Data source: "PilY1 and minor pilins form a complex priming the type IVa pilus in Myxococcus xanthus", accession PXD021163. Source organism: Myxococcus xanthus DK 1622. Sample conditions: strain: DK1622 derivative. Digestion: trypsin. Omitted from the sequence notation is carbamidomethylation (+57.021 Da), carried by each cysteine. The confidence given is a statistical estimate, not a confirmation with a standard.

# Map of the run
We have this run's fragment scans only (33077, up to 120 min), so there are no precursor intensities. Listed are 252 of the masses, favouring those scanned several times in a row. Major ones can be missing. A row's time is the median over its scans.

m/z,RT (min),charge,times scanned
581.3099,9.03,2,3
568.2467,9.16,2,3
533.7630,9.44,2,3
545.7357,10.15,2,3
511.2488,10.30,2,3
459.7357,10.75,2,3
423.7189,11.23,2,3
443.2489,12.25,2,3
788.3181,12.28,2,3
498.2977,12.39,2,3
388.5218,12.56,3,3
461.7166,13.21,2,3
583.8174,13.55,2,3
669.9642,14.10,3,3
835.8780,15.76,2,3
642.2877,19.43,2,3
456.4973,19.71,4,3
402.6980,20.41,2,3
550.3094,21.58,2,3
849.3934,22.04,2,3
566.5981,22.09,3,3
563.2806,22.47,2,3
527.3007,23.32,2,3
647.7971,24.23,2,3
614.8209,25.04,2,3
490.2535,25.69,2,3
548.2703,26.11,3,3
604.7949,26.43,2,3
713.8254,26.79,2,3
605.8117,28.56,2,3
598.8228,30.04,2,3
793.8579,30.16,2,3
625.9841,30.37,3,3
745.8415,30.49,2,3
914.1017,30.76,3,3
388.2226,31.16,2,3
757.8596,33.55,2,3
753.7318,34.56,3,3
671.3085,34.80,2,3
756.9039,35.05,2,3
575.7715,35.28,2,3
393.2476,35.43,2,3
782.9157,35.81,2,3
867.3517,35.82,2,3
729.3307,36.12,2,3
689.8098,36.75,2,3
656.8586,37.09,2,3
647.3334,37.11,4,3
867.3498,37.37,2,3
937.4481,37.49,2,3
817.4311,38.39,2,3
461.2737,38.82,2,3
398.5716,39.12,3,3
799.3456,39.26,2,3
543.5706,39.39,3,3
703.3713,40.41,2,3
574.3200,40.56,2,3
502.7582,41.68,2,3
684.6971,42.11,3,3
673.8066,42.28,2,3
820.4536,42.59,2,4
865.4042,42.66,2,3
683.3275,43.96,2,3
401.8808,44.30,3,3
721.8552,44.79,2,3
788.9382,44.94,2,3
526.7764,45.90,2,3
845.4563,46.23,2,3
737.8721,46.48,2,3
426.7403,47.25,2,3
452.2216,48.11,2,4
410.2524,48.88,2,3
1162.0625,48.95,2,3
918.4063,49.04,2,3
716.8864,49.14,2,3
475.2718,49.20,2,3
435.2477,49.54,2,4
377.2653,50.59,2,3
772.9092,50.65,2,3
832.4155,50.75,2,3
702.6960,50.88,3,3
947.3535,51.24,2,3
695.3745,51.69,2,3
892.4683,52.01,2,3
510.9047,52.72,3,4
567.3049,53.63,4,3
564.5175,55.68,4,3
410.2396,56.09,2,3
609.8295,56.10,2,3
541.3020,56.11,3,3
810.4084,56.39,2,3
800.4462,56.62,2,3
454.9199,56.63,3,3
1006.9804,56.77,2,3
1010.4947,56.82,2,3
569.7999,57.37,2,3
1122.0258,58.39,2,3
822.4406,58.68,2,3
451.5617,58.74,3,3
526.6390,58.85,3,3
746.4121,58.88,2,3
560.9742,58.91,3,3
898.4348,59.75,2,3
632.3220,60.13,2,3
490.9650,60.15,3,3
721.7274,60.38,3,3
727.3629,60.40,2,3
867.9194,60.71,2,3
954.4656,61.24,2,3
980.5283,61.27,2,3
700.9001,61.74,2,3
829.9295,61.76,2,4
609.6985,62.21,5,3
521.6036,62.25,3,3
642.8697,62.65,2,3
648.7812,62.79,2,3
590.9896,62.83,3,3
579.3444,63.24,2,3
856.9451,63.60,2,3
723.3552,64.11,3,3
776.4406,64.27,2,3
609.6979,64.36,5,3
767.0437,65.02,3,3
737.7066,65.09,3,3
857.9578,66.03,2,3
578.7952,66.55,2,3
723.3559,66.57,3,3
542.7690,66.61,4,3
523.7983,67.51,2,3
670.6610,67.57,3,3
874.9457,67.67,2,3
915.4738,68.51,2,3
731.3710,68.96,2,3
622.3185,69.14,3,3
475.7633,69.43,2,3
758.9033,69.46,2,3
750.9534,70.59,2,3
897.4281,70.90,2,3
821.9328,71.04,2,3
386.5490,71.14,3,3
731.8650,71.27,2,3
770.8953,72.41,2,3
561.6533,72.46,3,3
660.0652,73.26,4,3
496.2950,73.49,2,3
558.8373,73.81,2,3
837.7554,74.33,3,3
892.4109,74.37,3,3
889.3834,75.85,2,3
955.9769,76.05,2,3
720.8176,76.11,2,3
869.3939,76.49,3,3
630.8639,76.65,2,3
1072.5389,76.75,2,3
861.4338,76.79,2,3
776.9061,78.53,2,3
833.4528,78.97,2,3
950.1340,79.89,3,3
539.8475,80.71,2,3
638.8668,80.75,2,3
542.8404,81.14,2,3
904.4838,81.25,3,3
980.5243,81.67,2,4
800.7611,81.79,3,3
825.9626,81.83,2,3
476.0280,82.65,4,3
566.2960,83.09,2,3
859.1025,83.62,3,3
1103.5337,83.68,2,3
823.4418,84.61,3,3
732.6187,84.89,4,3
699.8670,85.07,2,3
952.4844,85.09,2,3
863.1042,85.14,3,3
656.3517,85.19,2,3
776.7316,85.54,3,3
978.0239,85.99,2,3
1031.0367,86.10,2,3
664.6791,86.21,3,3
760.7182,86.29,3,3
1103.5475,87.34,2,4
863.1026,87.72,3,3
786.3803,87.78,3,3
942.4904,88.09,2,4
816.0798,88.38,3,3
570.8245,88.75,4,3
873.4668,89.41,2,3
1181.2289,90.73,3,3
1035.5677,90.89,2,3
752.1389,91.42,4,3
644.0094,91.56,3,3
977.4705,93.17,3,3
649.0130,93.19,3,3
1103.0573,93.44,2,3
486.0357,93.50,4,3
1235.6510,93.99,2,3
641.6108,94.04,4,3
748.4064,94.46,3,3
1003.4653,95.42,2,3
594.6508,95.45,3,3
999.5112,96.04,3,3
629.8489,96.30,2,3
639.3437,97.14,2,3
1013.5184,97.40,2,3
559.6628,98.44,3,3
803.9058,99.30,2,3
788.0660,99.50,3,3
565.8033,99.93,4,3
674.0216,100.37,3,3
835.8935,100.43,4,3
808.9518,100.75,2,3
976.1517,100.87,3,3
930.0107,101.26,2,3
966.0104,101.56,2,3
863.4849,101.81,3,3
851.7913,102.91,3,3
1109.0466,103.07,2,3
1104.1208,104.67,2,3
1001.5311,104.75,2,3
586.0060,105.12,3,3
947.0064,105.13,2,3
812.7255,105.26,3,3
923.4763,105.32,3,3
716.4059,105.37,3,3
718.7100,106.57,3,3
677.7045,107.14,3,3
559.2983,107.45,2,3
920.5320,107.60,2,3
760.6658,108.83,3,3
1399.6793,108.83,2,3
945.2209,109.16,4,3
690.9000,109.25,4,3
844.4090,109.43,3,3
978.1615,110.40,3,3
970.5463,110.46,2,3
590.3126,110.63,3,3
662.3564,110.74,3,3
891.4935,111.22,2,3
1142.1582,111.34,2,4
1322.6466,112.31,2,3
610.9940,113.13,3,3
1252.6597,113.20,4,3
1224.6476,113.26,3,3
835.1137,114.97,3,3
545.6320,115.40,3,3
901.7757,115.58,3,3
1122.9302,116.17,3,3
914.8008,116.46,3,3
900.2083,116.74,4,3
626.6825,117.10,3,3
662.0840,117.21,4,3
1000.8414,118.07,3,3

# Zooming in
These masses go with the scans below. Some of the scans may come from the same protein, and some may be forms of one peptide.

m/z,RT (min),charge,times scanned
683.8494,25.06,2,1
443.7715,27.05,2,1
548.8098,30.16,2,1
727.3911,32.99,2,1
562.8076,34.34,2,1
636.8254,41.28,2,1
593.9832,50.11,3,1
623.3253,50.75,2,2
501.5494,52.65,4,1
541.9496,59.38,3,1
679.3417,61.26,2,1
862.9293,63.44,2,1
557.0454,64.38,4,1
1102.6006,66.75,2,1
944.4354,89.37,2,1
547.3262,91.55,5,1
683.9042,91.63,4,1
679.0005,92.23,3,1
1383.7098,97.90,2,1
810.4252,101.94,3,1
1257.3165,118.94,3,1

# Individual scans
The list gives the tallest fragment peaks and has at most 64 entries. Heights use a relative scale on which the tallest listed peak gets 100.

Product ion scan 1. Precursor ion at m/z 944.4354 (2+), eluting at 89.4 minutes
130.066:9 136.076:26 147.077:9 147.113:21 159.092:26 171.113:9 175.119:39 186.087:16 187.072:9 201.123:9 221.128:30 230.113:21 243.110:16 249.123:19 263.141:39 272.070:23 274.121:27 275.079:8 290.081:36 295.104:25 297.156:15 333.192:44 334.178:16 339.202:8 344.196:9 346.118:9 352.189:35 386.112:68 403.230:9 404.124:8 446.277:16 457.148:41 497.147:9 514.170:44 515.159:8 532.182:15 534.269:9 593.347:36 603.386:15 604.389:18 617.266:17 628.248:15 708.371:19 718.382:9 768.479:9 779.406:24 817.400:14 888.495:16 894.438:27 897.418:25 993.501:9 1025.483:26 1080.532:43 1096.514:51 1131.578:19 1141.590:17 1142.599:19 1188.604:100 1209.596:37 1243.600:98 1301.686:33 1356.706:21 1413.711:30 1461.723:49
Rank 1: ECNAGIYSVDADFLWK - 0.99
Source protein: Bifunctional protein GlmU (glmU, Q1DCI1)
Peak annotations:
130.066 9 n/a
136.076 26 imm Y
147.077 9 n/a
147.113 21 y1
159.092 26 imm W
171.113 9 internal GI
175.119 39 n/a
186.087 16 internal NA
187.072 9 internal DA
201.123 9 n/a
221.128 30 n/a
230.113 21 n/a
243.110 16 internal NAG
249.123 19 n/a
263.141 39 n/a
272.070 23 b2-H2O
274.121 27 n/a
275.079 8 internal CN
290.081 36 b2
295.104 25 n/a
297.156 15 n/a
333.192 44 y2
334.178 16 internal GIY
339.202 8 n/a
344.196 9 n/a
346.118 9 internal CNA
352.189 35 n/a
386.112 68 b3-H2O
403.230 9 n/a
404.124 8 b3
446.277 16 y3
457.148 41 b4-H2O
497.147 9 n/a
514.170 44 b5-H2O
515.159 8 b5-NH3
532.182 15 b5
534.269 9 n/a
593.347 36 y4
603.386 15 n/a
604.389 18 n/a
617.266 17 n/a
628.248 15 n/a
708.371 19 y5
718.382 9 n/a
768.479 9 n/a
779.406 24 y6
817.400 14 n/a
888.495 16 n/a
894.438 27 y7
897.418 25 n/a
993.501 9 y8
1025.483 26 n/a
1080.532 43 y9
1096.514 51 n/a
1131.578 19 n/a
1141.590 17 n/a
1142.599 19 n/a
1188.604 100 n/a
1209.596 37 n/a
1243.600 98 y10
1301.686 33 n/a
1356.706 21 n/a
1413.711 30 y12
1461.723 49 n/a
Probably mixed in: GVASLCIGGGEGIALMVER (2+), giving y1 175.12, y3 403.23, y4 534.27, y8 888.50, y11 1131.58, y12 1188.60, y13 1301.69, y14 1461.72

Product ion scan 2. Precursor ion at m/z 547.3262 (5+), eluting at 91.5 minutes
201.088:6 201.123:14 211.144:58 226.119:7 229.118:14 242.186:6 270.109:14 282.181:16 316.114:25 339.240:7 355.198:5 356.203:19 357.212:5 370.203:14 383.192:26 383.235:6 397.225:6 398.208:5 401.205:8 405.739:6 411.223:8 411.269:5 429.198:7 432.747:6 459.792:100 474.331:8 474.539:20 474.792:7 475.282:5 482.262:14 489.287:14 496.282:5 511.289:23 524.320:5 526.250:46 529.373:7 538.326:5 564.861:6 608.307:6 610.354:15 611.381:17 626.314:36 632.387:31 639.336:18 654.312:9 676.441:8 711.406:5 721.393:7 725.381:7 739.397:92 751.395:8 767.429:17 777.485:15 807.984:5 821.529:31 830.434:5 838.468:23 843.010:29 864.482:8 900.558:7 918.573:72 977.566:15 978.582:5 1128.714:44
Rank 1: IDKPGDLVPLAEDLKPLPPIHTLLK - 0.99
Source protein: Heat shock protein 70 family protein (MXAN_5323, Q1D1K0)
Peak annotations:
201.088 6 internal AE
201.123 14 a2
211.144 58 internal PL
226.119 7 n/a
229.118 14 b2
242.186 6 n/a
270.109 14 internal PGD
282.181 16 internal PLA
316.114 25 internal AED
339.240 7 n/a
355.198 5 n/a
356.203 19 n/a
357.212 5 b3
370.203 14 b7++
383.192 26 internal PGDL
383.235 6 n/a
397.225 6 n/a
398.208 5 n/a
401.205 8 n/a
405.739 6 n/a
411.223 8 b8-NH3++
411.269 5 y7++
429.198 7 internal LAED
432.747 6 n/a
459.792 100 y8++
474.331 8 y4
474.539 20 n/a
474.792 7 n/a
475.282 5 n/a
482.262 14 internal PGDLV
489.287 14 n/a
496.282 5 n/a
511.289 23 b5
524.320 5 n/a
526.250 46 internal PLAED
529.373 7 n/a
538.326 5 n/a
564.861 6 y10++
608.307 6 b6-H2O
610.354 15 n/a
611.381 17 y5
626.314 36 b6
632.387 31 y17+++
639.336 18 internal PLAEDL
654.312 9 n/a
676.441 8 y12-H2O++
711.406 5 a7
721.393 7 b7-H2O
725.381 7 n/a
739.397 92 b7
751.395 8 n/a
767.429 17 n/a
777.485 15 n/a
807.984 5 n/a
821.529 31 y7
830.434 5 n/a
838.468 23 b8
843.010 29 y15++
864.482 8 n/a
900.558 7 y8-H2O
918.573 72 y8
977.566 15 n/a
978.582 5 n/a
1128.714 44 y10
Probably mixed in: KLPAPEDLTFVLIGK (3+), giving b2 242.19, b3 339.24, y5 529.37, b7 751.40, y7 777.49, b8 864.48

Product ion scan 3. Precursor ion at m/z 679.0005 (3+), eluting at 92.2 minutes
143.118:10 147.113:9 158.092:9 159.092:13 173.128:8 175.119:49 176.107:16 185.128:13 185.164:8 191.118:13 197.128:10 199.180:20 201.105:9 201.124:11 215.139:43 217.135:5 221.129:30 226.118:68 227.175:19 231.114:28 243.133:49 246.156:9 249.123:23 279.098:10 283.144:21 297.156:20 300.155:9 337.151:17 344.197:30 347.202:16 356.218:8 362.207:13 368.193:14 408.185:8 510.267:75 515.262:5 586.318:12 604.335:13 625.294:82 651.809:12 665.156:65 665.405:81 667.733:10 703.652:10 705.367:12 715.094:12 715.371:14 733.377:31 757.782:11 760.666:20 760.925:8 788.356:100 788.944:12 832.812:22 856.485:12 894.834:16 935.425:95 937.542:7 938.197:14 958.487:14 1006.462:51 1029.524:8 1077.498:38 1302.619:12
Rank 1: FTLLEEPQAAFYDYTAR - 0.99
Source protein: Heat shock protein 70 family protein (MXAN_5323, Q1D1K0)
Peak annotations:
143.118 10 n/a
147.113 9 n/a
158.092 9 y1-NH3
159.092 13 n/a
173.128 8 n/a
175.119 49 y1
176.107 16 n/a
185.128 13 n/a
185.164 8 n/a
191.118 13 n/a
197.128 10 internal TL-H2O
199.180 20 internal LL-CO
201.105 9 n/a
201.124 11 n/a
215.139 43 internal TL
217.135 5 n/a
221.129 30 a2
226.118 68 internal PQ
227.175 19 internal LL
231.114 28 b2-H2O
243.133 49 internal LE
246.156 9 y2
249.123 23 b2
279.098 10 internal YD
283.144 21 n/a
297.156 20 internal PQA
300.155 9 n/a
337.151 17 n/a
344.197 30 b3-H2O
347.202 16 y3
356.218 8 internal LLE
362.207 13 b3
368.193 14 internal PQAA
408.185 8 n/a
510.267 75 y4
515.262 5 internal PQAAF
586.318 12 b5-H2O
604.335 13 b5
625.294 82 y5
651.809 12 y11++
665.156 65 n/a
665.405 81 n/a
667.733 10 n/a
703.652 10 n/a
705.367 12 n/a
715.094 12 n/a
715.371 14 b6-H2O
733.377 31 b6
757.782 11 n/a
760.666 20 n/a
760.925 8 n/a
788.356 100 y6
788.944 12 n/a
832.812 22 n/a
856.485 12 n/a
894.834 16 n/a
935.425 95 y7
937.542 7 n/a
938.197 14 n/a
958.487 14 b8
1006.462 51 y8
1029.524 8 b9
1077.498 38 y9
1302.619 12 y11

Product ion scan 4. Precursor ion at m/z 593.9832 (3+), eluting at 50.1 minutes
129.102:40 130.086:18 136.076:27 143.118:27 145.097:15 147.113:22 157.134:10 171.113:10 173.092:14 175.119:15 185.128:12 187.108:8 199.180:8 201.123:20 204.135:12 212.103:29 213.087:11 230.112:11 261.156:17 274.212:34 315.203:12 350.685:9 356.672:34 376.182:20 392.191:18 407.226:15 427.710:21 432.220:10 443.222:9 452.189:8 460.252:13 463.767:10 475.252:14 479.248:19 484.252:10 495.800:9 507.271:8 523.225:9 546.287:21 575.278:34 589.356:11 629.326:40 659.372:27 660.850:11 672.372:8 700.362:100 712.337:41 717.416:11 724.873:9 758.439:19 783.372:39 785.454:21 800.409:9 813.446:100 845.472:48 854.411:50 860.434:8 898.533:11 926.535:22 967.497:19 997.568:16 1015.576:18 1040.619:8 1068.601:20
Rank 1: RETLEALLAAHDQAGGK - 0.99
Source protein: Bifunctional protein GlmU (glmU, Q1DCI1)
Peak annotations:
129.102 40 y1-H2O
130.086 18 y1-NH3
136.076 27 n/a
143.118 27 n/a
145.097 15 n/a
147.113 22 y1
157.134 10 internal AL-CO
171.113 10 n/a
173.092 14 n/a
175.119 15 n/a
185.128 12 internal AL
187.108 8 y2-NH3
199.180 8 n/a
201.123 20 n/a
204.135 12 y2
212.103 29 n/a
213.087 11 n/a
230.112 11 n/a
261.156 17 y3
274.212 34 n/a
315.203 12 n/a
350.685 9 b6++
356.672 34 y7++
376.182 20 n/a
392.191 18 y8++
407.226 15 b7++
427.710 21 y9++
432.220 10 n/a
443.222 9 y5-NH3
452.189 8 internal AHDQ
460.252 13 y5
463.767 10 b8++
475.252 14 n/a
479.248 19 n/a
484.252 10 y10++
495.800 9 n/a
507.271 8 n/a
523.225 9 n/a
546.287 21 n/a
575.278 34 y6
589.356 11 n/a
629.326 40 b5
659.372 27 n/a
660.850 11 b12++
672.372 8 a6
700.362 100 b6
712.337 41 y7
717.416 11 n/a
724.873 9 b13++
758.439 19 n/a
783.372 39 y8
785.454 21 a7
800.409 9 n/a
813.446 100 b7
845.472 48 n/a
854.411 50 y9
860.434 8 n/a
898.533 11 a8
926.535 22 b8
967.497 19 y10
997.568 16 b9
1015.576 18 n/a
1040.619 8 n/a
1068.601 20 b10

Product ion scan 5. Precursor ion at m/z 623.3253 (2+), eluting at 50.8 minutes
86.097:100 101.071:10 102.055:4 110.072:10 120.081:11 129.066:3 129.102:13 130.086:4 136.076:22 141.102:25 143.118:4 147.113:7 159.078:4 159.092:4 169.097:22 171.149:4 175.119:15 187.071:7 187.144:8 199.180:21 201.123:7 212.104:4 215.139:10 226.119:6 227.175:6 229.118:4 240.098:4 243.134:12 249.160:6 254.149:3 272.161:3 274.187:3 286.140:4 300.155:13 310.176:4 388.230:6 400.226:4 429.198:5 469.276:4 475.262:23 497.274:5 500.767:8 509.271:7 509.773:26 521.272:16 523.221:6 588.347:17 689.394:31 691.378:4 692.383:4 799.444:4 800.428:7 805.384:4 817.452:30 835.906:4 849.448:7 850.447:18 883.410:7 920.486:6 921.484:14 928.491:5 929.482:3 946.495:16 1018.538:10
Rank 1: ADLEQTLSNVR - 0.99
Source protein: Heat shock protein 70 family protein (MXAN_5323, Q1D1K0)
Peak annotations:
86.097 100 imm L/I
101.071 10 imm Q
102.055 4 imm E
110.072 10 n/a
120.081 11 n/a
129.066 3 n/a
129.102 13 n/a
130.086 4 n/a
136.076 22 n/a
141.102 25 n/a
143.118 4 n/a
147.113 7 n/a
159.078 4 a2
159.092 4 n/a
169.097 22 n/a
171.149 4 n/a
175.119 15 y1
187.071 7 b2
187.144 8 internal TL-CO
199.180 21 n/a
201.123 7 internal LS
212.104 4 n/a
215.139 10 internal TL
226.119 6 n/a
227.175 6 n/a
229.118 4 internal DL
240.098 4 n/a
243.134 12 internal LE
249.160 6 n/a
254.149 3 n/a
272.161 3 a3
274.187 3 y2
286.140 4 n/a
300.155 13 b3
310.176 4 n/a
388.230 6 y3
400.226 4 y7-H2O++
429.198 5 b4
469.276 4 n/a
475.262 23 y4
497.274 5 n/a
500.767 8 n/a
509.271 7 n/a
509.773 26 n/a
521.272 16 n/a
523.221 6 n/a
588.347 17 y5
689.394 31 y6
691.378 4 n/a
692.383 4 n/a
799.444 4 y7-H2O
800.428 7 y7-NH3
805.384 4 n/a
817.452 30 y7
835.906 4 n/a
849.448 7 n/a
850.447 18 n/a
883.410 7 n/a
920.486 6 n/a
921.484 14 n/a
928.491 5 y8-H2O
929.482 3 n/a
946.495 16 y8
1018.538 10 n/a
Probably mixed in: LIPAGTGLPNYK (2+), giving y1 147.11, b2 227.18, y2 310.18, y4 521.27, y6 691.38, y8 849.45, y9 920.49

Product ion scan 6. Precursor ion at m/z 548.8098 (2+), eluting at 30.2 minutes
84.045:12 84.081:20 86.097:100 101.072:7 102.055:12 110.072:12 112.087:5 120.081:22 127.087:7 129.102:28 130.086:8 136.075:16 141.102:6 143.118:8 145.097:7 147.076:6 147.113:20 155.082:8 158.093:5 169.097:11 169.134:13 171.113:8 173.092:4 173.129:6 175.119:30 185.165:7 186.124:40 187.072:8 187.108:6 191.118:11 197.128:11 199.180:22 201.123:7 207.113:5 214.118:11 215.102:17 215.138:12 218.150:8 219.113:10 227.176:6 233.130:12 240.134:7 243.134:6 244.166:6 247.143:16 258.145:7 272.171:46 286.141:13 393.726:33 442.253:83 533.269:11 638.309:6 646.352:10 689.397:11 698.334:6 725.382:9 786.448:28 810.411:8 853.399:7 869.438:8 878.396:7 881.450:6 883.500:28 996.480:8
Rank 1: NVPPGSLAVSR - 0.90
Source protein: Bifunctional protein GlmU (glmU, Q1DCI1)
Peak annotations:
84.045 12 n/a
84.081 20 n/a
86.097 100 imm L/I
101.072 7 n/a
102.055 12 n/a
110.072 12 n/a
112.087 5 imm R-NH3
120.081 22 n/a
127.087 7 n/a
129.102 28 n/a
130.086 8 n/a
136.075 16 n/a
141.102 6 n/a
143.118 8 n/a
145.097 7 n/a
147.076 6 n/a
147.113 20 n/a
155.082 8 n/a
158.093 5 y1-NH3
169.097 11 n/a
169.134 13 n/a
171.113 8 n/a
173.092 4 n/a
173.129 6 n/a
175.119 30 y1
185.165 7 n/a
186.124 40 a2
187.072 8 n/a
187.108 6 n/a
191.118 11 n/a
197.128 11 n/a
199.180 22 n/a
201.123 7 n/a
207.113 5 n/a
214.118 11 b2
215.102 17 n/a
215.138 12 n/a
218.150 8 n/a
219.113 10 n/a
227.176 6 n/a
233.130 12 n/a
240.134 7 internal GSL-H2O
243.134 6 n/a
244.166 6 n/a
247.143 16 n/a
258.145 7 internal GSL
272.171 46 n/a
286.141 13 n/a
393.726 33 y8++
442.253 83 y9++
533.269 11 n/a
638.309 6 n/a
646.352 10 n/a
689.397 11 y7
698.334 6 n/a
725.382 9 n/a
786.448 28 y8
810.411 8 n/a
853.399 7 n/a
869.438 8 n/a
878.396 7 n/a
881.450 6 n/a
883.500 28 y9
996.480 8 n/a

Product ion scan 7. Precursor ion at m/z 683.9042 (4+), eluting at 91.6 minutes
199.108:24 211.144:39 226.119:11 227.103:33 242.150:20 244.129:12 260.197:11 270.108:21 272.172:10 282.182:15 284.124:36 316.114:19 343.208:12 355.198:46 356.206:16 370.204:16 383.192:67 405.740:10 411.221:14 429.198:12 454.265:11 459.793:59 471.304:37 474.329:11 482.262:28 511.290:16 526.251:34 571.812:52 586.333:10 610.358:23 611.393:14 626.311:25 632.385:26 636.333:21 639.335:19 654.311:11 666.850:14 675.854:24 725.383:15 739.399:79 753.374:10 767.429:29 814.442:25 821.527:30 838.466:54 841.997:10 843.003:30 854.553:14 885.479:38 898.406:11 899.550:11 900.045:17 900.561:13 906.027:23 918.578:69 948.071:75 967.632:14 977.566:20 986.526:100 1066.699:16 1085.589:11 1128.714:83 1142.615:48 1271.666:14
The same neutral mass as scan 2, at another charge and at about the same time. Recurring here: scan 2's y4, y5, y7, y8, y8++, y10, y15++ and y17+++.
Rank 1: IDKPGDLVPLAEDLKPLPPIHTLLK - 0.99
Source protein: Heat shock protein 70 family protein (MXAN_5323, Q1D1K0)
Peak annotations:
199.108 24 n/a
211.144 39 n/a
226.119 11 n/a
227.103 33 n/a
242.150 20 n/a
244.129 12 n/a
260.197 11 y2
270.108 21 internal PGD
272.172 10 n/a
282.182 15 internal PLA
284.124 36 n/a
316.114 19 internal AED
343.208 12 n/a
355.198 46 n/a
356.206 16 n/a
370.204 16 b7++
383.192 67 internal PGDL
405.740 10 n/a
411.221 14 b8-NH3++
429.198 12 internal LAED
454.265 11 b4
459.793 59 y8++
471.304 37 n/a
474.329 11 y4
482.262 28 internal PGDLV
511.290 16 b5
526.251 34 internal PLAED
571.812 52 n/a
586.333 10 n/a
610.358 23 n/a
611.393 14 y5
626.311 25 b6
632.385 26 y17+++
636.333 21 n/a
639.335 19 internal PLAEDL
654.311 11 n/a
666.850 14 n/a
675.854 24 n/a
725.383 15 n/a
739.399 79 b7
753.374 10 n/a
767.429 29 n/a
814.442 25 n/a
821.527 30 y7
838.466 54 b8
841.997 10 n/a
843.003 30 y15++
854.553 14 n/a
885.479 38 n/a
898.406 11 n/a
899.550 11 y16++
900.045 17 y16++ isotope
900.561 13 y8-H2O
906.027 23 n/a
918.578 69 y8
948.071 75 y17++
967.632 14 n/a
977.566 20 n/a
986.526 100 n/a
1066.699 16 n/a
1085.589 11 n/a
1128.714 83 y10
1142.615 48 n/a
1271.666 14 n/a

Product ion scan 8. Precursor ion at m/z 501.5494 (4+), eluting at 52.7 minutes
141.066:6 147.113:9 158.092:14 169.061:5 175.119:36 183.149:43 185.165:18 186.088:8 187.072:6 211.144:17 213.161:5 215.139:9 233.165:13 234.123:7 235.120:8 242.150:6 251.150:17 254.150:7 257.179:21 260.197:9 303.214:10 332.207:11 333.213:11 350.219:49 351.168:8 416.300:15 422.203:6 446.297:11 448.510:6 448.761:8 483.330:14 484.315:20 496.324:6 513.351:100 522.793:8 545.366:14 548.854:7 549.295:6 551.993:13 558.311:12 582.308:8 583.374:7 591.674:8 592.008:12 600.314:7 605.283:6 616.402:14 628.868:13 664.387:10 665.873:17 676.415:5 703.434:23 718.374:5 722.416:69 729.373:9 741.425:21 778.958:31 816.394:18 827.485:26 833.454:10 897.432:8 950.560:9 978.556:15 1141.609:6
Rank 1: VLHPILGRPLCAYPLKR - 0.50 / VLHPILGRPICAYPLKR - 0.50
Leucine and isoleucine cannot be told apart here.
Source protein: Bifunctional protein GlmU (glmU, Q1DCI1)
Peak annotations for the first candidate:
141.066 6 n/a
147.113 9 n/a
158.092 14 y1-NH3
169.061 5 n/a
175.119 36 y1
183.149 43 internal PI-CO
185.165 18 a2
186.088 8 n/a
187.072 6 n/a
211.144 17 internal PI
213.161 5 b2
215.139 9 n/a
233.165 13 n/a
234.123 7 n/a
235.120 8 internal HP
242.150 6 n/a
251.150 17 internal LH
254.150 7 n/a
257.179 21 y4++
260.197 9 n/a
303.214 10 y2
332.207 11 b3-H2O
333.213 11 n/a
350.219 49 b3
351.168 8 n/a
416.300 15 y3
422.203 6 n/a
446.297 11 n/a
448.510 6 y15++++
448.761 8 y15++++ isotope
483.330 14 n/a
484.315 20 n/a
496.324 6 y4-NH3
513.351 100 y4
522.793 8 n/a
545.366 14 n/a
548.854 7 b10++
549.295 6 n/a
551.993 13 y14+++
558.311 12 n/a
582.308 8 n/a
583.374 7 n/a
591.674 8 n/a
592.008 12 n/a
600.314 7 n/a
605.283 6 n/a
616.402 14 n/a
628.868 13 b11++
664.387 10 b12++
665.873 17 y11++
676.415 5 y5
703.434 23 n/a
718.374 5 n/a
722.416 69 y12++
729.373 9 n/a
741.425 21 n/a
778.958 31 y13++
816.394 18 n/a
827.485 26 y14++
833.454 10 n/a
897.432 8 n/a
950.560 9 n/a
978.556 15 n/a
1141.609 6 n/a

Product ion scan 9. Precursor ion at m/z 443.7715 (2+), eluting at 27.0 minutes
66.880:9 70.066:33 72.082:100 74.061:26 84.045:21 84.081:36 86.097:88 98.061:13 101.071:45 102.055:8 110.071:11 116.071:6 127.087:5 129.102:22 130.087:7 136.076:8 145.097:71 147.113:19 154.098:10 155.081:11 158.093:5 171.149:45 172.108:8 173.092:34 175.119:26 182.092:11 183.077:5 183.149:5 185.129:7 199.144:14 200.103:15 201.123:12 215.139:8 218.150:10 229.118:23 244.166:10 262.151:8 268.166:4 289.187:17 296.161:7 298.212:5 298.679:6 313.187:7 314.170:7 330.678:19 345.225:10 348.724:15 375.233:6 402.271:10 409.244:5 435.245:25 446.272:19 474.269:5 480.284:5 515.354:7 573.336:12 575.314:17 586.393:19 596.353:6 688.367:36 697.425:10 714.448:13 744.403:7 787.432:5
Rank 1: TAQALLAAK - 0.99
Source protein: Heat shock protein 70 family protein (MXAN_5323, Q1D1K0)
Peak annotations:
66.880 9 n/a
70.066 33 n/a
72.082 100 n/a
74.061 26 a1
84.045 21 imm Q-NH3
84.081 36 imm K-NH3
86.097 88 imm L/I
98.061 13 n/a
101.071 45 imm Q
102.055 8 n/a
110.071 11 n/a
116.071 6 n/a
127.087 5 n/a
129.102 22 y1-H2O
130.087 7 y1-NH3
136.076 8 n/a
145.097 71 a2
147.113 19 y1
154.098 10 n/a
155.081 11 b2-H2O
158.093 5 n/a
171.149 45 n/a
172.108 8 n/a
173.092 34 b2
175.119 26 n/a
182.092 11 n/a
183.077 5 n/a
183.149 5 n/a
185.129 7 n/a
199.144 14 n/a
200.103 15 n/a
201.123 12 y2-NH3
215.139 8 n/a
218.150 10 y2
229.118 23 n/a
244.166 10 n/a
262.151 8 n/a
268.166 4 n/a
289.187 17 y3
296.161 7 n/a
298.212 5 internal ALL
298.679 6 n/a
313.187 7 internal QAL
314.170 7 n/a
330.678 19 n/a
345.225 10 n/a
348.724 15 n/a
375.233 6 n/a
402.271 10 y4
409.244 5 n/a
435.245 25 n/a
446.272 19 n/a
474.269 5 n/a
480.284 5 n/a
515.354 7 y5
573.336 12 n/a
575.314 17 n/a
586.393 19 y6
596.353 6 n/a
688.367 36 n/a
697.425 10 y7-NH3
714.448 13 y7
744.403 7 n/a
787.432 5 n/a

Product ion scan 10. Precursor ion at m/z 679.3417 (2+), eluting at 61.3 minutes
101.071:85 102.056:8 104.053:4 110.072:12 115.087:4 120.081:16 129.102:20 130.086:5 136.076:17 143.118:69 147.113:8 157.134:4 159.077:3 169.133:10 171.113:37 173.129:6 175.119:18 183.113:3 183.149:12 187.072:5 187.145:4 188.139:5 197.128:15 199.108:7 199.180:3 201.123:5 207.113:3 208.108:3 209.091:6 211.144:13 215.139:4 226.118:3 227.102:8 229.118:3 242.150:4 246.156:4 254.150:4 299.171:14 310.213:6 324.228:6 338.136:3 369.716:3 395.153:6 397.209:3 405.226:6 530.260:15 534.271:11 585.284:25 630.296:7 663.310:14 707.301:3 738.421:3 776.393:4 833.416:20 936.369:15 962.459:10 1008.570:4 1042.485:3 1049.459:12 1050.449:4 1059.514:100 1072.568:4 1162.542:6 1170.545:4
Rank 1: GIQPEGLEEMVR - 0.99
Source protein: Heat shock protein 70 family protein (MXAN_5323, Q1D1K0)
Peak annotations:
101.071 85 imm Q
102.056 8 imm E
104.053 4 imm M
110.072 12 n/a
115.087 4 n/a
120.081 16 n/a
129.102 20 n/a
130.086 5 n/a
136.076 17 n/a
143.118 69 a2
147.113 8 n/a
157.134 4 n/a
159.077 3 internal EG-CO
169.133 10 n/a
171.113 37 b2
173.129 6 n/a
175.119 18 y1
183.113 3 n/a
183.149 12 n/a
187.072 5 internal EG
187.145 4 n/a
188.139 5 n/a
197.128 15 n/a
199.108 7 internal PE-CO
199.180 3 n/a
201.123 5 n/a
207.113 3 n/a
208.108 3 n/a
209.091 6 internal PE-H2O
211.144 13 n/a
215.139 4 n/a
226.118 3 internal QP
227.102 8 internal PE
229.118 3 n/a
242.150 4 internal IQ
246.156 4 n/a
254.150 4 n/a
299.171 14 b3
310.213 6 n/a
324.228 6 n/a
338.136 3 n/a
369.716 3 n/a
395.153 6 n/a
397.209 3 internal PEGL
405.226 6 y3
530.260 15 y9++
534.271 11 y4
585.284 25 y10-H2O++
630.296 7 n/a
663.310 14 y5
707.301 3 n/a
738.421 3 n/a
776.393 4 y6
833.416 20 y7
936.369 15 n/a
962.459 10 y8
1008.570 4 n/a
1042.485 3 y9-NH3
1049.459 12 n/a
1050.449 4 n/a
1059.514 100 y9
1072.568 4 n/a
1162.542 6 n/a
1170.545 4 y10-NH3

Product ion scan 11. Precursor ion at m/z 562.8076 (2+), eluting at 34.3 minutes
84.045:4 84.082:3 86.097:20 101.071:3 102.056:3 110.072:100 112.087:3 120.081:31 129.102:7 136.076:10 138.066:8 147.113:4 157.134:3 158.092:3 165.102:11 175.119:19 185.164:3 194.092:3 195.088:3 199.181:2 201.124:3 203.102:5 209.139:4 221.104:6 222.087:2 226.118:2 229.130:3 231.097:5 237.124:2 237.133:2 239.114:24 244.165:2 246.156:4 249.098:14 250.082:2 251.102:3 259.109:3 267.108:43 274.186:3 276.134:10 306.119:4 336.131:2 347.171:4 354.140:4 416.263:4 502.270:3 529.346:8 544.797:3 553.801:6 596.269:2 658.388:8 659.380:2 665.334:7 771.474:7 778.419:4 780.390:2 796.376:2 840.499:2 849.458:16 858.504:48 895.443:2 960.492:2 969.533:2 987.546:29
Rank 1: HESLELAVAR - 0.99
Source protein: Heat shock protein 70 family protein (MXAN_5323, Q1D1K0)
Peak annotations:
84.045 4 imm E-H2O
84.082 3 n/a
86.097 20 imm L/I
101.071 3 n/a
102.056 3 imm E
110.072 100 imm H
112.087 3 imm R-NH3
120.081 31 n/a
129.102 7 n/a
136.076 10 n/a
138.066 8 n/a
147.113 4 n/a
157.134 3 n/a
158.092 3 y1-NH3
165.102 11 n/a
175.119 19 y1
185.164 3 n/a
194.092 3 n/a
195.088 3 n/a
199.181 2 n/a
201.124 3 internal SL
203.102 5 n/a
209.139 4 n/a
221.104 6 n/a
222.087 2 n/a
226.118 2 n/a
229.130 3 y2-NH3
231.097 5 n/a
237.124 2 n/a
237.133 2 n/a
239.114 24 a2
244.165 2 n/a
246.156 4 y2
249.098 14 b2-H2O
250.082 2 n/a
251.102 3 n/a
259.109 3 n/a
267.108 43 b2
274.186 3 n/a
276.134 10 n/a
306.119 4 n/a
336.131 2 b3-H2O
347.171 4 n/a
354.140 4 b3
416.263 4 y4
502.270 3 n/a
529.346 8 y5
544.797 3 n/a
553.801 6 prec-H2O++
596.269 2 b5
658.388 8 y6
659.380 2 n/a
665.334 7 n/a
771.474 7 y7
778.419 4 n/a
780.390 2 b7
796.376 2 n/a
840.499 2 y8-H2O
849.458 16 n/a
858.504 48 y8
895.443 2 n/a
960.492 2 n/a
969.533 2 y9-H2O
987.546 29 y9

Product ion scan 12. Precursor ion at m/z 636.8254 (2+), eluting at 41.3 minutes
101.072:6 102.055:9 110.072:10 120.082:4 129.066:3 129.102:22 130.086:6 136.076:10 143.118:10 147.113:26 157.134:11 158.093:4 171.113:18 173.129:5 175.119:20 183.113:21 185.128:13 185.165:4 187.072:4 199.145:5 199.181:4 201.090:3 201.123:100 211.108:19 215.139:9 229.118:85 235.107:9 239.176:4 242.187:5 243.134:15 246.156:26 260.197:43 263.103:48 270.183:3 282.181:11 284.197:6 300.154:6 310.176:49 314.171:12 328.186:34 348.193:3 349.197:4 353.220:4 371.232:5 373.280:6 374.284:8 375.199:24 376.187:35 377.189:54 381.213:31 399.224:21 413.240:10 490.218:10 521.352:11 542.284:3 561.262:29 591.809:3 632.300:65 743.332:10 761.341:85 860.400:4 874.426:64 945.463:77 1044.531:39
Rank 1: EVVALEAADEAR - 0.99
Source protein: Heat shock protein 70 family protein (MXAN_5323, Q1D1K0)
Peak annotations:
101.072 6 n/a
102.055 9 a1
110.072 10 n/a
120.082 4 n/a
129.066 3 n/a
129.102 22 n/a
130.086 6 n/a
136.076 10 n/a
143.118 10 internal VA-CO
147.113 26 n/a
157.134 11 internal AL-CO
158.093 4 y1-NH3
171.113 18 internal VA
173.129 5 n/a
175.119 20 y1
183.113 21 n/a
185.128 13 internal AL
185.165 4 n/a
187.072 4 internal AD
199.145 5 internal VV
199.181 4 n/a
201.090 3 n/a
201.123 100 a2
211.108 19 b2-H2O
215.139 9 internal LE-CO
229.118 85 b2
235.107 9 n/a
239.176 4 n/a
242.187 5 n/a
243.134 15 internal LE
246.156 26 y2
260.197 43 n/a
263.103 48 n/a
270.183 3 internal VVA
282.181 11 n/a
284.197 6 internal VAL
300.154 6 n/a
310.176 49 b3-H2O
314.171 12 internal ALE
328.186 34 b3
348.193 3 n/a
349.197 4 n/a
353.220 4 n/a
371.232 5 n/a
373.280 6 n/a
374.284 8 n/a
375.199 24 y3
376.187 35 n/a
377.189 54 n/a
381.213 31 b4-H2O
399.224 21 b4
413.240 10 internal VALE
490.218 10 n/a
521.352 11 n/a
542.284 3 n/a
561.262 29 y5
591.809 3 n/a
632.300 65 y6
743.332 10 y7-H2O
761.341 85 y7
860.400 4 n/a
874.426 64 y8
945.463 77 y9
1044.531 39 y10

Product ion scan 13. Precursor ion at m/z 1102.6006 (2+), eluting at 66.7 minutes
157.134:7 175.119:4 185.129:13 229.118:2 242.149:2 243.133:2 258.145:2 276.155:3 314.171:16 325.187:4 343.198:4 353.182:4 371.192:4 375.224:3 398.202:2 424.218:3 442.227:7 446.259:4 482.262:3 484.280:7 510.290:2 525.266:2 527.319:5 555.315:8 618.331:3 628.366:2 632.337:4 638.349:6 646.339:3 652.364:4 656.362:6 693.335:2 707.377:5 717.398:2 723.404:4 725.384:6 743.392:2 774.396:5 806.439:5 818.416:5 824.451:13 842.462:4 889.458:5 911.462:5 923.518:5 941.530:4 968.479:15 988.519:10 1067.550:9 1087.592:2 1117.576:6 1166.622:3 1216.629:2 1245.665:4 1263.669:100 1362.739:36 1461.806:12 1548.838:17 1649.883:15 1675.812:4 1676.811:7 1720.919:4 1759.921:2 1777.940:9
Rank 1: ALELGATSVVPVVGHQAEAVEK - 0.99
Source protein: Bifunctional protein GlmU (glmU, Q1DCI1)
Peak annotations:
157.134 7 a2
175.119 4 n/a
185.129 13 b2
229.118 2 internal VE
242.149 2 internal LGA
243.133 2 internal LE
258.145 2 y2-H2O
276.155 3 y2
314.171 16 b3
325.187 4 n/a
343.198 4 internal LGAT
353.182 4 n/a
371.192 4 internal ELGA
375.224 3 y3
398.202 2 n/a
424.218 3 n/a
442.227 7 n/a
446.259 4 y4
482.262 3 n/a
484.280 7 b5
510.290 2 n/a
525.266 2 n/a
527.319 5 a6
555.315 8 b6
618.331 3 n/a
628.366 2 a7
632.337 4 y12++
638.349 6 b7-H2O
646.339 3 y6
652.364 4 n/a
656.362 6 b7
693.335 2 n/a
707.377 5 n/a
717.398 2 n/a
723.404 4 n/a
725.384 6 b8-H2O
743.392 2 b8
774.396 5 y7
806.439 5 b17-H2O++
818.416 5 n/a
824.451 13 b9-H2O
842.462 4 b9
889.458 5 n/a
911.462 5 y8
923.518 5 b10-H2O
941.530 4 b10
968.479 15 y9
988.519 10 n/a
1067.550 9 y10
1087.592 2 n/a
1117.576 6 n/a
1166.622 3 y11
1216.629 2 n/a
1245.665 4 y12-H2O
1263.669 100 y12
1362.739 36 y13
1461.806 12 y14
1548.838 17 y15
1649.883 15 y16
1675.812 4 n/a
1676.811 7 n/a
1720.919 4 y17
1759.921 2 y18-H2O
1777.940 9 y18

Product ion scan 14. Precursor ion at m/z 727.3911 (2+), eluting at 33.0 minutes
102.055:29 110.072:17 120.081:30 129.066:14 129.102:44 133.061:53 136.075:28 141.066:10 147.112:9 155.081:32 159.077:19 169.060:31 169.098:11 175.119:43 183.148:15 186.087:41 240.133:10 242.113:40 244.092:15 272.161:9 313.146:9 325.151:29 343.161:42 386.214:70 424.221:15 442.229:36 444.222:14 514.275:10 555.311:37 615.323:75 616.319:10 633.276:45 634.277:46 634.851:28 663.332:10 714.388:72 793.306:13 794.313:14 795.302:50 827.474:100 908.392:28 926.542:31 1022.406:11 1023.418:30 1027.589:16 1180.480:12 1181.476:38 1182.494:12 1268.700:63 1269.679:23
Rank 1: GQPGSTVLVTQPGGR - 0.99
Source protein: DUF5666 domain-containing protein (MXAN_2676, Q1D8Y0)
Peak annotations:
102.055 29 n/a
110.072 17 n/a
120.081 30 n/a
129.066 14 n/a
129.102 44 n/a
133.061 53 n/a
136.075 28 n/a
141.066 10 n/a
147.112 9 n/a
155.081 32 n/a
159.077 19 n/a
169.060 31 b2-NH3
169.098 11 n/a
175.119 43 y1
183.148 15 n/a
186.087 41 b2
240.133 10 n/a
242.113 40 internal PGS
244.092 15 n/a
272.161 9 n/a
313.146 9 n/a
325.151 29 n/a
343.161 42 internal PGST
386.214 70 y4
424.221 15 n/a
442.229 36 internal PGSTV
444.222 14 n/a
514.275 10 y5
555.311 37 internal PGSTVL
615.323 75 y6
616.319 10 n/a
633.276 45 n/a
634.277 46 n/a
634.851 28 y13++
663.332 10 n/a
714.388 72 y7
793.306 13 n/a
794.313 14 n/a
795.302 50 n/a
827.474 100 y8
908.392 28 n/a
926.542 31 y9
1022.406 11 n/a
1023.418 30 n/a
1027.589 16 y10
1180.480 12 n/a
1181.476 38 n/a
1182.494 12 n/a
1268.700 63 y13
1269.679 23 n/a

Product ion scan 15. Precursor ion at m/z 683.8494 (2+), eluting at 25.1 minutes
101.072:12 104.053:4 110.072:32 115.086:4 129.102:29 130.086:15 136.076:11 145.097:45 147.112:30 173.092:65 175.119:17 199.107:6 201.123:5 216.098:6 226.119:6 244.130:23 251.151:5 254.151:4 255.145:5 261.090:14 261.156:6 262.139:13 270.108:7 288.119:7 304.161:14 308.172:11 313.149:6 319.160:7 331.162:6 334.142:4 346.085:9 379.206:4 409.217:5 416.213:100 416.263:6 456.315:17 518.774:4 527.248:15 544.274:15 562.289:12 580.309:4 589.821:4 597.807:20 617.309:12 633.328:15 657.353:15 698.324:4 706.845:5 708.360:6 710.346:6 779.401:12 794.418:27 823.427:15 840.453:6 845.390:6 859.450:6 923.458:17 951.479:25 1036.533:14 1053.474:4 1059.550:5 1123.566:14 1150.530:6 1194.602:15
Rank 1: TAASLEHLQPGDK - 0.99
Source protein: Heat shock protein 70 family protein (MXAN_5323, Q1D1K0)
Peak annotations:
101.072 12 imm Q
104.053 4 n/a
110.072 32 imm H
115.086 4 n/a
129.102 29 y1-H2O
130.086 15 y1-NH3
136.076 11 n/a
145.097 45 a2
147.112 30 y1
173.092 65 b2
175.119 17 n/a
199.107 6 n/a
201.123 5 internal SL
216.098 6 n/a
226.119 6 b3-H2O
244.130 23 b3
251.151 5 internal HL
254.151 4 n/a
255.145 5 n/a
261.090 14 n/a
261.156 6 n/a
262.139 13 y2
270.108 7 internal PGD
288.119 7 n/a
304.161 14 n/a
308.172 11 n/a
313.149 6 b4-H2O
319.160 7 y3
331.162 6 b4
334.142 4 n/a
346.085 9 n/a
379.206 4 internal HLQ
409.217 5 n/a
416.213 100 y4
416.263 6 n/a
456.315 17 n/a
518.774 4 y9++
527.248 15 y5-NH3
544.274 15 y5
562.289 12 y10++
580.309 4 n/a
589.821 4 n/a
597.807 20 y11++
617.309 12 n/a
633.328 15 y12++
657.353 15 y6
698.324 4 n/a
706.845 5 n/a
708.360 6 n/a
710.346 6 b7
779.401 12 n/a
794.418 27 y7
823.427 15 b8
840.453 6 n/a
845.390 6 n/a
859.450 6 n/a
923.458 17 y8
951.479 25 b9
1036.533 14 y9
1053.474 4 n/a
1059.550 5 n/a
1123.566 14 y10
1150.530 6 n/a
1194.602 15 y11

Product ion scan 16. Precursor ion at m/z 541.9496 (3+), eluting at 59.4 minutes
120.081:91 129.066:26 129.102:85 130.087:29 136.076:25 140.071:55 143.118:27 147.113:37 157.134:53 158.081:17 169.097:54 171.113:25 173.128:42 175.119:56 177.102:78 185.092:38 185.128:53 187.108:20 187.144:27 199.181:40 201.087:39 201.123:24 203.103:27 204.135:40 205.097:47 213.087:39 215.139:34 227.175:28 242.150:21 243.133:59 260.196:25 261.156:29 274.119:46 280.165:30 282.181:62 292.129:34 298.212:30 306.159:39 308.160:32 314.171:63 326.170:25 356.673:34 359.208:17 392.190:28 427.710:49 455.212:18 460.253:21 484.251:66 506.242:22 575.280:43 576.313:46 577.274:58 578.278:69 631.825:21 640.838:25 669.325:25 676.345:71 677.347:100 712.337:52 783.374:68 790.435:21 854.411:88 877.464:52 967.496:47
Compared with scan 4, this peptide measures about 156.10 Da lighter. Recurring here: scan 4's y7, y7++, y8, y8++, y9, y9++, y10 and y10++.
Rank 1: ETLEALLAAHDQAGGK - 0.99
Source protein: Bifunctional protein GlmU (glmU, Q1DCI1)
Peak annotations:
120.081 91 n/a
129.066 26 n/a
129.102 85 y1-H2O
130.087 29 y1-NH3
136.076 25 n/a
140.071 55 n/a
143.118 27 n/a
147.113 37 y1
157.134 53 n/a
158.081 17 n/a
169.097 54 n/a
171.113 25 n/a
173.128 42 n/a
175.119 56 n/a
177.102 78 n/a
185.092 38 n/a
185.128 53 n/a
187.108 20 y2-NH3
187.144 27 n/a
199.181 40 n/a
201.087 39 n/a
201.123 24 n/a
203.103 27 a2
204.135 40 y2
205.097 47 n/a
213.087 39 b2-H2O
215.139 34 n/a
227.175 28 n/a
242.150 21 n/a
243.133 59 n/a
260.196 25 n/a
261.156 29 y3
274.119 46 n/a
280.165 30 n/a
282.181 62 n/a
292.129 34 n/a
298.212 30 internal ALL
306.159 39 n/a
308.160 32 n/a
314.171 63 internal LEA
326.170 25 b3-H2O
356.673 34 y7++
359.208 17 n/a
392.190 28 y8++
427.710 49 y9++
455.212 18 b4-H2O
460.253 21 y5
484.251 66 y10++
506.242 22 n/a
575.280 43 y6
576.313 46 y12++
577.274 58 n/a
578.278 69 n/a
631.825 21 y13-H2O++
640.838 25 y13++
669.325 25 n/a
676.345 71 n/a
677.347 100 n/a
712.337 52 y7
783.374 68 y8
790.435 21 n/a
854.411 88 y9
877.464 52 n/a
967.496 47 y10
Probably mixed in: GFSIVAAEMR (2+), giving y1 175.12, b2 205.10, b3 292.13, y2 306.16, y4 506.24, y5 577.27, y6 676.35

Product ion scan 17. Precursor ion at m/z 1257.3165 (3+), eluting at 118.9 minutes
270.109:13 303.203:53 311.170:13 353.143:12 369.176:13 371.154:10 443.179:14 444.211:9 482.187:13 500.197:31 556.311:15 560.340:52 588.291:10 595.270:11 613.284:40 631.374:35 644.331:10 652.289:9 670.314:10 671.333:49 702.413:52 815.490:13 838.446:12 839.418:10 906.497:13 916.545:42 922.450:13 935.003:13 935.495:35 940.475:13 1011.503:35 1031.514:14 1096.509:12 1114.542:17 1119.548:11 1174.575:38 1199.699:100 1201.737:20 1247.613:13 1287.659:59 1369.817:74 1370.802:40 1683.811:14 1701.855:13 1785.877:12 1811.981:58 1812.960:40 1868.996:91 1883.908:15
Rank 1: AGVSLQDPATAYIEEGVTVGPDTEIGPSVTLAAGTVVGK - 0.90
Source protein: Bifunctional protein GlmU (glmU, Q1DCI1)
Peak annotations:
270.109 13 internal GPD
303.203 53 y3
311.170 13 n/a
353.143 12 n/a
369.176 13 internal VGPD
371.154 10 internal GPDT
443.179 14 internal PDTE
444.211 9 internal SLQD
482.187 13 n/a
500.197 31 n/a
556.311 15 b6
560.340 52 y6
588.291 10 n/a
595.270 11 n/a
613.284 40 internal PDTEIG
631.374 35 y7
644.331 10 n/a
652.289 9 n/a
670.314 10 n/a
671.333 49 b7
702.413 52 y8
815.490 13 y9
838.446 12 n/a
839.418 10 b9
906.497 13 y19++
916.545 42 y10
922.450 13 b10-H2O
935.003 13 y20++
935.495 35 n/a
940.475 13 b10
1011.503 35 b11
1031.514 14 n/a
1096.509 12 n/a
1114.542 17 n/a
1119.548 11 n/a
1174.575 38 b12
1199.699 100 y13
1201.737 20 n/a
1247.613 13 n/a
1287.659 59 b13
1369.817 74 y15
1370.802 40 n/a
1683.811 14 b17-H2O
1701.855 13 b17
1785.877 12 b18-NH3
1811.981 58 y19
1812.960 40 y37-NH3++
1868.996 91 y20
1883.908 15 b19-H2O

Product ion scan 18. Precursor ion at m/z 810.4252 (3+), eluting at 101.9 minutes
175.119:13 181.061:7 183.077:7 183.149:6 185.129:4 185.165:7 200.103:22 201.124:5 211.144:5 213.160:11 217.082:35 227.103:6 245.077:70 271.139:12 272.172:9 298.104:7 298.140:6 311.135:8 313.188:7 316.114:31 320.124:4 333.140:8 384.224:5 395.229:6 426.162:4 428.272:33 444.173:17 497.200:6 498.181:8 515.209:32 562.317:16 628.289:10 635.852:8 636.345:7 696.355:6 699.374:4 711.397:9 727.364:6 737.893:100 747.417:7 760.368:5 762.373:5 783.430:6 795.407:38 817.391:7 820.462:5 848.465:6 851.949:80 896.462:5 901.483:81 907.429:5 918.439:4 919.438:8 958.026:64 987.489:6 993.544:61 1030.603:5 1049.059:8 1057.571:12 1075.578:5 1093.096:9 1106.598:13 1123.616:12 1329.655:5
Rank 1: DEAQALVLDGFFPLTTPADRPR - 0.90
Source protein: Heat shock protein 70 family protein (MXAN_5323, Q1D1K0)
Peak annotations:
175.119 13 y1
181.061 7 n/a
183.077 7 n/a
183.149 6 internal PL-CO
185.129 4 internal AL
185.165 7 internal LV-CO
200.103 22 internal AQ
201.124 5 n/a
211.144 5 internal PL
213.160 11 internal LV
217.082 35 a2
227.103 6 n/a
245.077 70 b2
271.139 12 internal AQA
272.172 9 y2
298.104 7 b3-H2O
298.140 6 n/a
311.135 8 n/a
313.188 7 internal QAL
316.114 31 b3
320.124 4 internal DGF
333.140 8 n/a
384.224 5 internal AQAL
395.229 6 n/a
426.162 4 b4-H2O
428.272 33 y3
444.173 17 b4
497.200 6 b5-H2O
498.181 8 b5-NH3
515.209 32 b5
562.317 16 y10++
628.289 10 b6
635.852 8 y11++
636.345 7 n/a
696.355 6 n/a
699.374 4 n/a
711.397 9 n/a
727.364 6 b7
737.893 100 y13++
747.417 7 n/a
760.368 5 n/a
762.373 5 n/a
783.430 6 n/a
795.407 38 y14++
817.391 7 n/a
820.462 5 n/a
848.465 6 n/a
851.949 80 y15++
896.462 5 y8-NH3
901.483 81 y16++
907.429 5 n/a
918.439 4 n/a
919.438 8 n/a
958.026 64 y17++
987.489 6 n/a
993.544 61 y18++
1030.603 5 n/a
1049.059 8 y19-NH3++
1057.571 12 y19++
1075.578 5 n/a
1093.096 9 y20++
1106.598 13 y10-NH3
1123.616 12 y10
1329.655 5 n/a

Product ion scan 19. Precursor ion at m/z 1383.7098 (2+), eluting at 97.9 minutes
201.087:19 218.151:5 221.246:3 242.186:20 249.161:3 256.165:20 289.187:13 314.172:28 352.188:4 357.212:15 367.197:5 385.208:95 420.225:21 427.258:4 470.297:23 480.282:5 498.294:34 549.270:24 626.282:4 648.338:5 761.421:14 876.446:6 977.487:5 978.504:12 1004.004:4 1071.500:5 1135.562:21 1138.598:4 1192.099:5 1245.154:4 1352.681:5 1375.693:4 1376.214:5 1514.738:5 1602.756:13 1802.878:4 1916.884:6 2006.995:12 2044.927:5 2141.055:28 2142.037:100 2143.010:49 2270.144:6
Rank 1: ALAEIKPQNAQGEYYLTDLVEMAAK - 0.99
Source protein: Bifunctional protein GlmU (glmU, Q1DCI1)
Peak annotations:
201.087 19 internal AE
218.151 5 y2
221.246 3 n/a
242.186 20 internal IK
249.161 3 n/a
256.165 20 b3
289.187 13 y3
314.172 28 internal LAE
352.188 4 n/a
357.212 15 a4
367.197 5 b4-H2O
385.208 95 b4
420.225 21 y4
427.258 4 internal LAEI
470.297 23 a5
480.282 5 b5-H2O
498.294 34 b5
549.270 24 y5
626.282 4 n/a
648.338 5 y6
761.421 14 y7
876.446 6 y8
977.487 5 y9
978.504 12 n/a
1004.004 4 n/a
1071.500 5 n/a
1135.562 21 n/a
1138.598 4 n/a
1192.099 5 n/a
1245.154 4 n/a
1352.681 5 n/a
1375.693 4 n/a
1376.214 5 n/a
1514.738 5 n/a
1602.756 13 y14
1802.878 4 n/a
1916.884 6 n/a
2006.995 12 n/a
2044.927 5 n/a
2141.055 28 y19
2142.037 100 n/a
2143.010 49 n/a
2270.144 6 n/a

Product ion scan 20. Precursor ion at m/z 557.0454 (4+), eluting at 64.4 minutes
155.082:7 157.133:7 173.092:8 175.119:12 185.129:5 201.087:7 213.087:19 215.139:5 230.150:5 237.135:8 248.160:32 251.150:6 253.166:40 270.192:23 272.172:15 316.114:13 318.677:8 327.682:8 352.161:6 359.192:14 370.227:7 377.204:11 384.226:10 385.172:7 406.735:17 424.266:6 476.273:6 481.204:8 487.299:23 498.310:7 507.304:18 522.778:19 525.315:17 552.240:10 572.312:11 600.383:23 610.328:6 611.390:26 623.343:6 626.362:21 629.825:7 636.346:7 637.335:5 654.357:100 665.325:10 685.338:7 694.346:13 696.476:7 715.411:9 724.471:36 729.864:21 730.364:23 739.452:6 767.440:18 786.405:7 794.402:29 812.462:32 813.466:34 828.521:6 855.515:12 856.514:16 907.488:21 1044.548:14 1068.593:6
Rank 1: LRPGTELAEDVHLGNFVETK - 0.99
Source protein: Bifunctional protein GlmU (glmU, Q1DCI1)
Peak annotations:
155.082 7 internal PG
157.133 7 internal LA-CO
173.092 8 internal AE-CO
175.119 12 b3-H2O++
185.129 5 internal LA
201.087 7 internal AE
213.087 19 n/a
215.139 5 n/a
230.150 5 y2-H2O
237.135 8 internal VH
248.160 32 y2
251.150 6 internal HL
253.166 40 b2-NH3
270.192 23 b2
272.172 15 n/a
316.114 13 internal AED
318.677 8 b6-H2O++
327.682 8 b6++
352.161 6 internal DVH
359.192 14 y3-H2O
370.227 7 n/a
377.204 11 y3
384.226 10 b7++
385.172 7 internal PGTE
406.735 17 n/a
424.266 6 b4
476.273 6 y4
481.204 8 internal EDVH
487.299 23 n/a
498.310 7 n/a
507.304 18 b5-H2O
522.778 19 y9++
525.315 17 b5
552.240 10 n/a
572.312 11 y10++
600.383 23 n/a
610.328 6 n/a
611.390 26 n/a
623.343 6 y5
626.362 21 a6
629.825 7 y11++
636.346 7 b6-H2O
637.335 5 b6-NH3
654.357 100 b6
665.325 10 n/a
685.338 7 y12-H2O++
694.346 13 y12++
696.476 7 n/a
715.411 9 n/a
724.471 36 n/a
729.864 21 y13++
730.364 23 y13++ isotope
739.452 6 n/a
767.440 18 b7
786.405 7 y14++
794.402 29 y7
812.462 32 n/a
813.466 34 n/a
828.521 6 n/a
855.515 12 n/a
856.514 16 n/a
907.488 21 y8
1044.548 14 y9
1068.593 6 n/a
Probably mixed in: RIEVLLMPDLPSKR (3+), giving y4 487.30, y5 600.38, b5 611.39, y6 715.41, b6 724.47, y7 812.46, b7 855.52

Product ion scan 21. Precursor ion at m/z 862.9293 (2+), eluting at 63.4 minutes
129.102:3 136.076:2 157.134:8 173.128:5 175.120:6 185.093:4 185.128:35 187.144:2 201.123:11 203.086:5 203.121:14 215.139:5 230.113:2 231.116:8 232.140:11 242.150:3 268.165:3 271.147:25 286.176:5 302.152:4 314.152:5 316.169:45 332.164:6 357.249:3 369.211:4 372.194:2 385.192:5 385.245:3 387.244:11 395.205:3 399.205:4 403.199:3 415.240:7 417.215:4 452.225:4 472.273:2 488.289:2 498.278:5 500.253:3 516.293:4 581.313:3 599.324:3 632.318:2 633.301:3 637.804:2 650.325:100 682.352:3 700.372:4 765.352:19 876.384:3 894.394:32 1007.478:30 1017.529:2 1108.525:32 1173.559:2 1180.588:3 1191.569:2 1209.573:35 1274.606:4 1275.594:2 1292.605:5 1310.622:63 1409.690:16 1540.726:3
Rank 1: LAMVTTTLEDPTGYGR - 0.99
Source protein: Bifunctional protein GlmU (glmU, Q1DCI1)
Peak annotations:
129.102 3 n/a
136.076 2 imm Y
157.134 8 a2
173.128 5 internal VT-CO
175.120 6 y1
185.093 4 n/a
185.128 35 b2
187.144 2 internal TL-CO
201.123 11 internal VT
203.086 5 internal AM
203.121 14 internal MV-CO
215.139 5 internal TL
230.113 2 n/a
231.116 8 internal MV
232.140 11 y2
242.150 3 n/a
268.165 3 n/a
271.147 25 n/a
286.176 5 n/a
302.152 4 internal AMV
314.152 5 internal MVT-H2O
316.169 45 b3
332.164 6 internal MVT
357.249 3 n/a
369.211 4 n/a
372.194 2 n/a
385.192 5 n/a
385.245 3 n/a
387.244 11 a4
395.205 3 y3
399.205 4 n/a
403.199 3 internal AMVT
415.240 7 b4
417.215 4 n/a
452.225 4 y4
472.273 2 n/a
488.289 2 n/a
498.278 5 b5-H2O
500.253 3 n/a
516.293 4 n/a
581.313 3 n/a
599.324 3 b6-H2O
632.318 2 y6-H2O
633.301 3 y6-NH3
637.804 2 n/a
650.325 100 y6
682.352 3 n/a
700.372 4 b7-H2O
765.352 19 y7
876.384 3 y8-H2O
894.394 32 y8
1007.478 30 y9
1017.529 2 n/a
1108.525 32 y10
1173.559 2 n/a
1180.588 3 n/a
1191.569 2 y11-H2O
1209.573 35 y11
1274.606 4 n/a
1275.594 2 n/a
1292.605 5 y12-H2O
1310.622 63 y12
1409.690 16 y13
1540.726 3 y14

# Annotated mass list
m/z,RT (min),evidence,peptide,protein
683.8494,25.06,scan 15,TAASLEHLQPGDK,Heat shock protein 70 family protein (Q1D1K0)
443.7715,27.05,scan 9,TAQALLAAK,Heat shock protein 70 family protein (Q1D1K0)
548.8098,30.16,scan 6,NVPPGSLAVSR,glmU
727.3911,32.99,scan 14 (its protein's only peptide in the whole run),GQPGSTVLVTQPGGR,DUF5666 domain-containing protein (Q1D8Y0) (rests on one peptide)
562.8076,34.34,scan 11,HESLELAVAR,Heat shock protein 70 family protein (Q1D1K0)
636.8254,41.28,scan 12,EVVALEAADEAR,Heat shock protein 70 family protein (Q1D1K0)
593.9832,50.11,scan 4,RETLEALLAAHDQAGGK,glmU
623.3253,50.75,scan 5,ADLEQTLSNVR,Heat shock protein 70 family protein (Q1D1K0)
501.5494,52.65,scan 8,VLHPILGRPLCAYPLKR (I or L uncertain),glmU
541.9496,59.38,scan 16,ETLEALLAAHDQAGGK,glmU
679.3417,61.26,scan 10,GIQPEGLEEMVR,Heat shock protein 70 family protein (Q1D1K0)
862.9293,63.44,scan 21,LAMVTTTLEDPTGYGR,glmU
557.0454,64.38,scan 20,LRPGTELAEDVHLGNFVETK,glmU
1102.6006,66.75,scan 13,ALELGATSVVPVVGHQAEAVEK,glmU
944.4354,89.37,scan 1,ECNAGIYSVDADFLWK,glmU
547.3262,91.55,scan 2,IDKPGDLVPLAEDLKPLPPIHTLLK,Heat shock protein 70 family protein (Q1D1K0)
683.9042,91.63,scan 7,IDKPGDLVPLAEDLKPLPPIHTLLK,Heat shock protein 70 family protein (Q1D1K0)
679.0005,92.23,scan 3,FTLLEEPQAAFYDYTAR,Heat shock protein 70 family protein (Q1D1K0)
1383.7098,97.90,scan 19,ALAEIKPQNAQGEYYLTDLVEMAAK,glmU
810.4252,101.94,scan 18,DEAQALVLDGFFPLTTPADRPR,Heat shock protein 70 family protein (Q1D1K0)
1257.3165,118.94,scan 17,AGVSLQDPATAYIEEGVTVGPDTEIGPSVTLAAGTVVGK,glmU

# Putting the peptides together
- Scans 1, 4, 6, 8, 13, 16, 17, 19, 20 and 21: 10 peptides of Bifunctional protein GlmU (glmU, Q1DCI1). These scans cover residues 24-62, 114-146, 172-212, 253-291, 335-354 and 433-443 of its 466 residues.
- Scans 2, 3, 5, 7, 9, 10, 11, 12, 15 and 18: 9 peptides of Heat shock protein 70 family protein (MXAN_5323, Q1D1K0). These scans cover residues 183-199, 202-212, 326-347, 437-446, 526-550, 767-791, 882-890 and 901-912 of its 925 residues.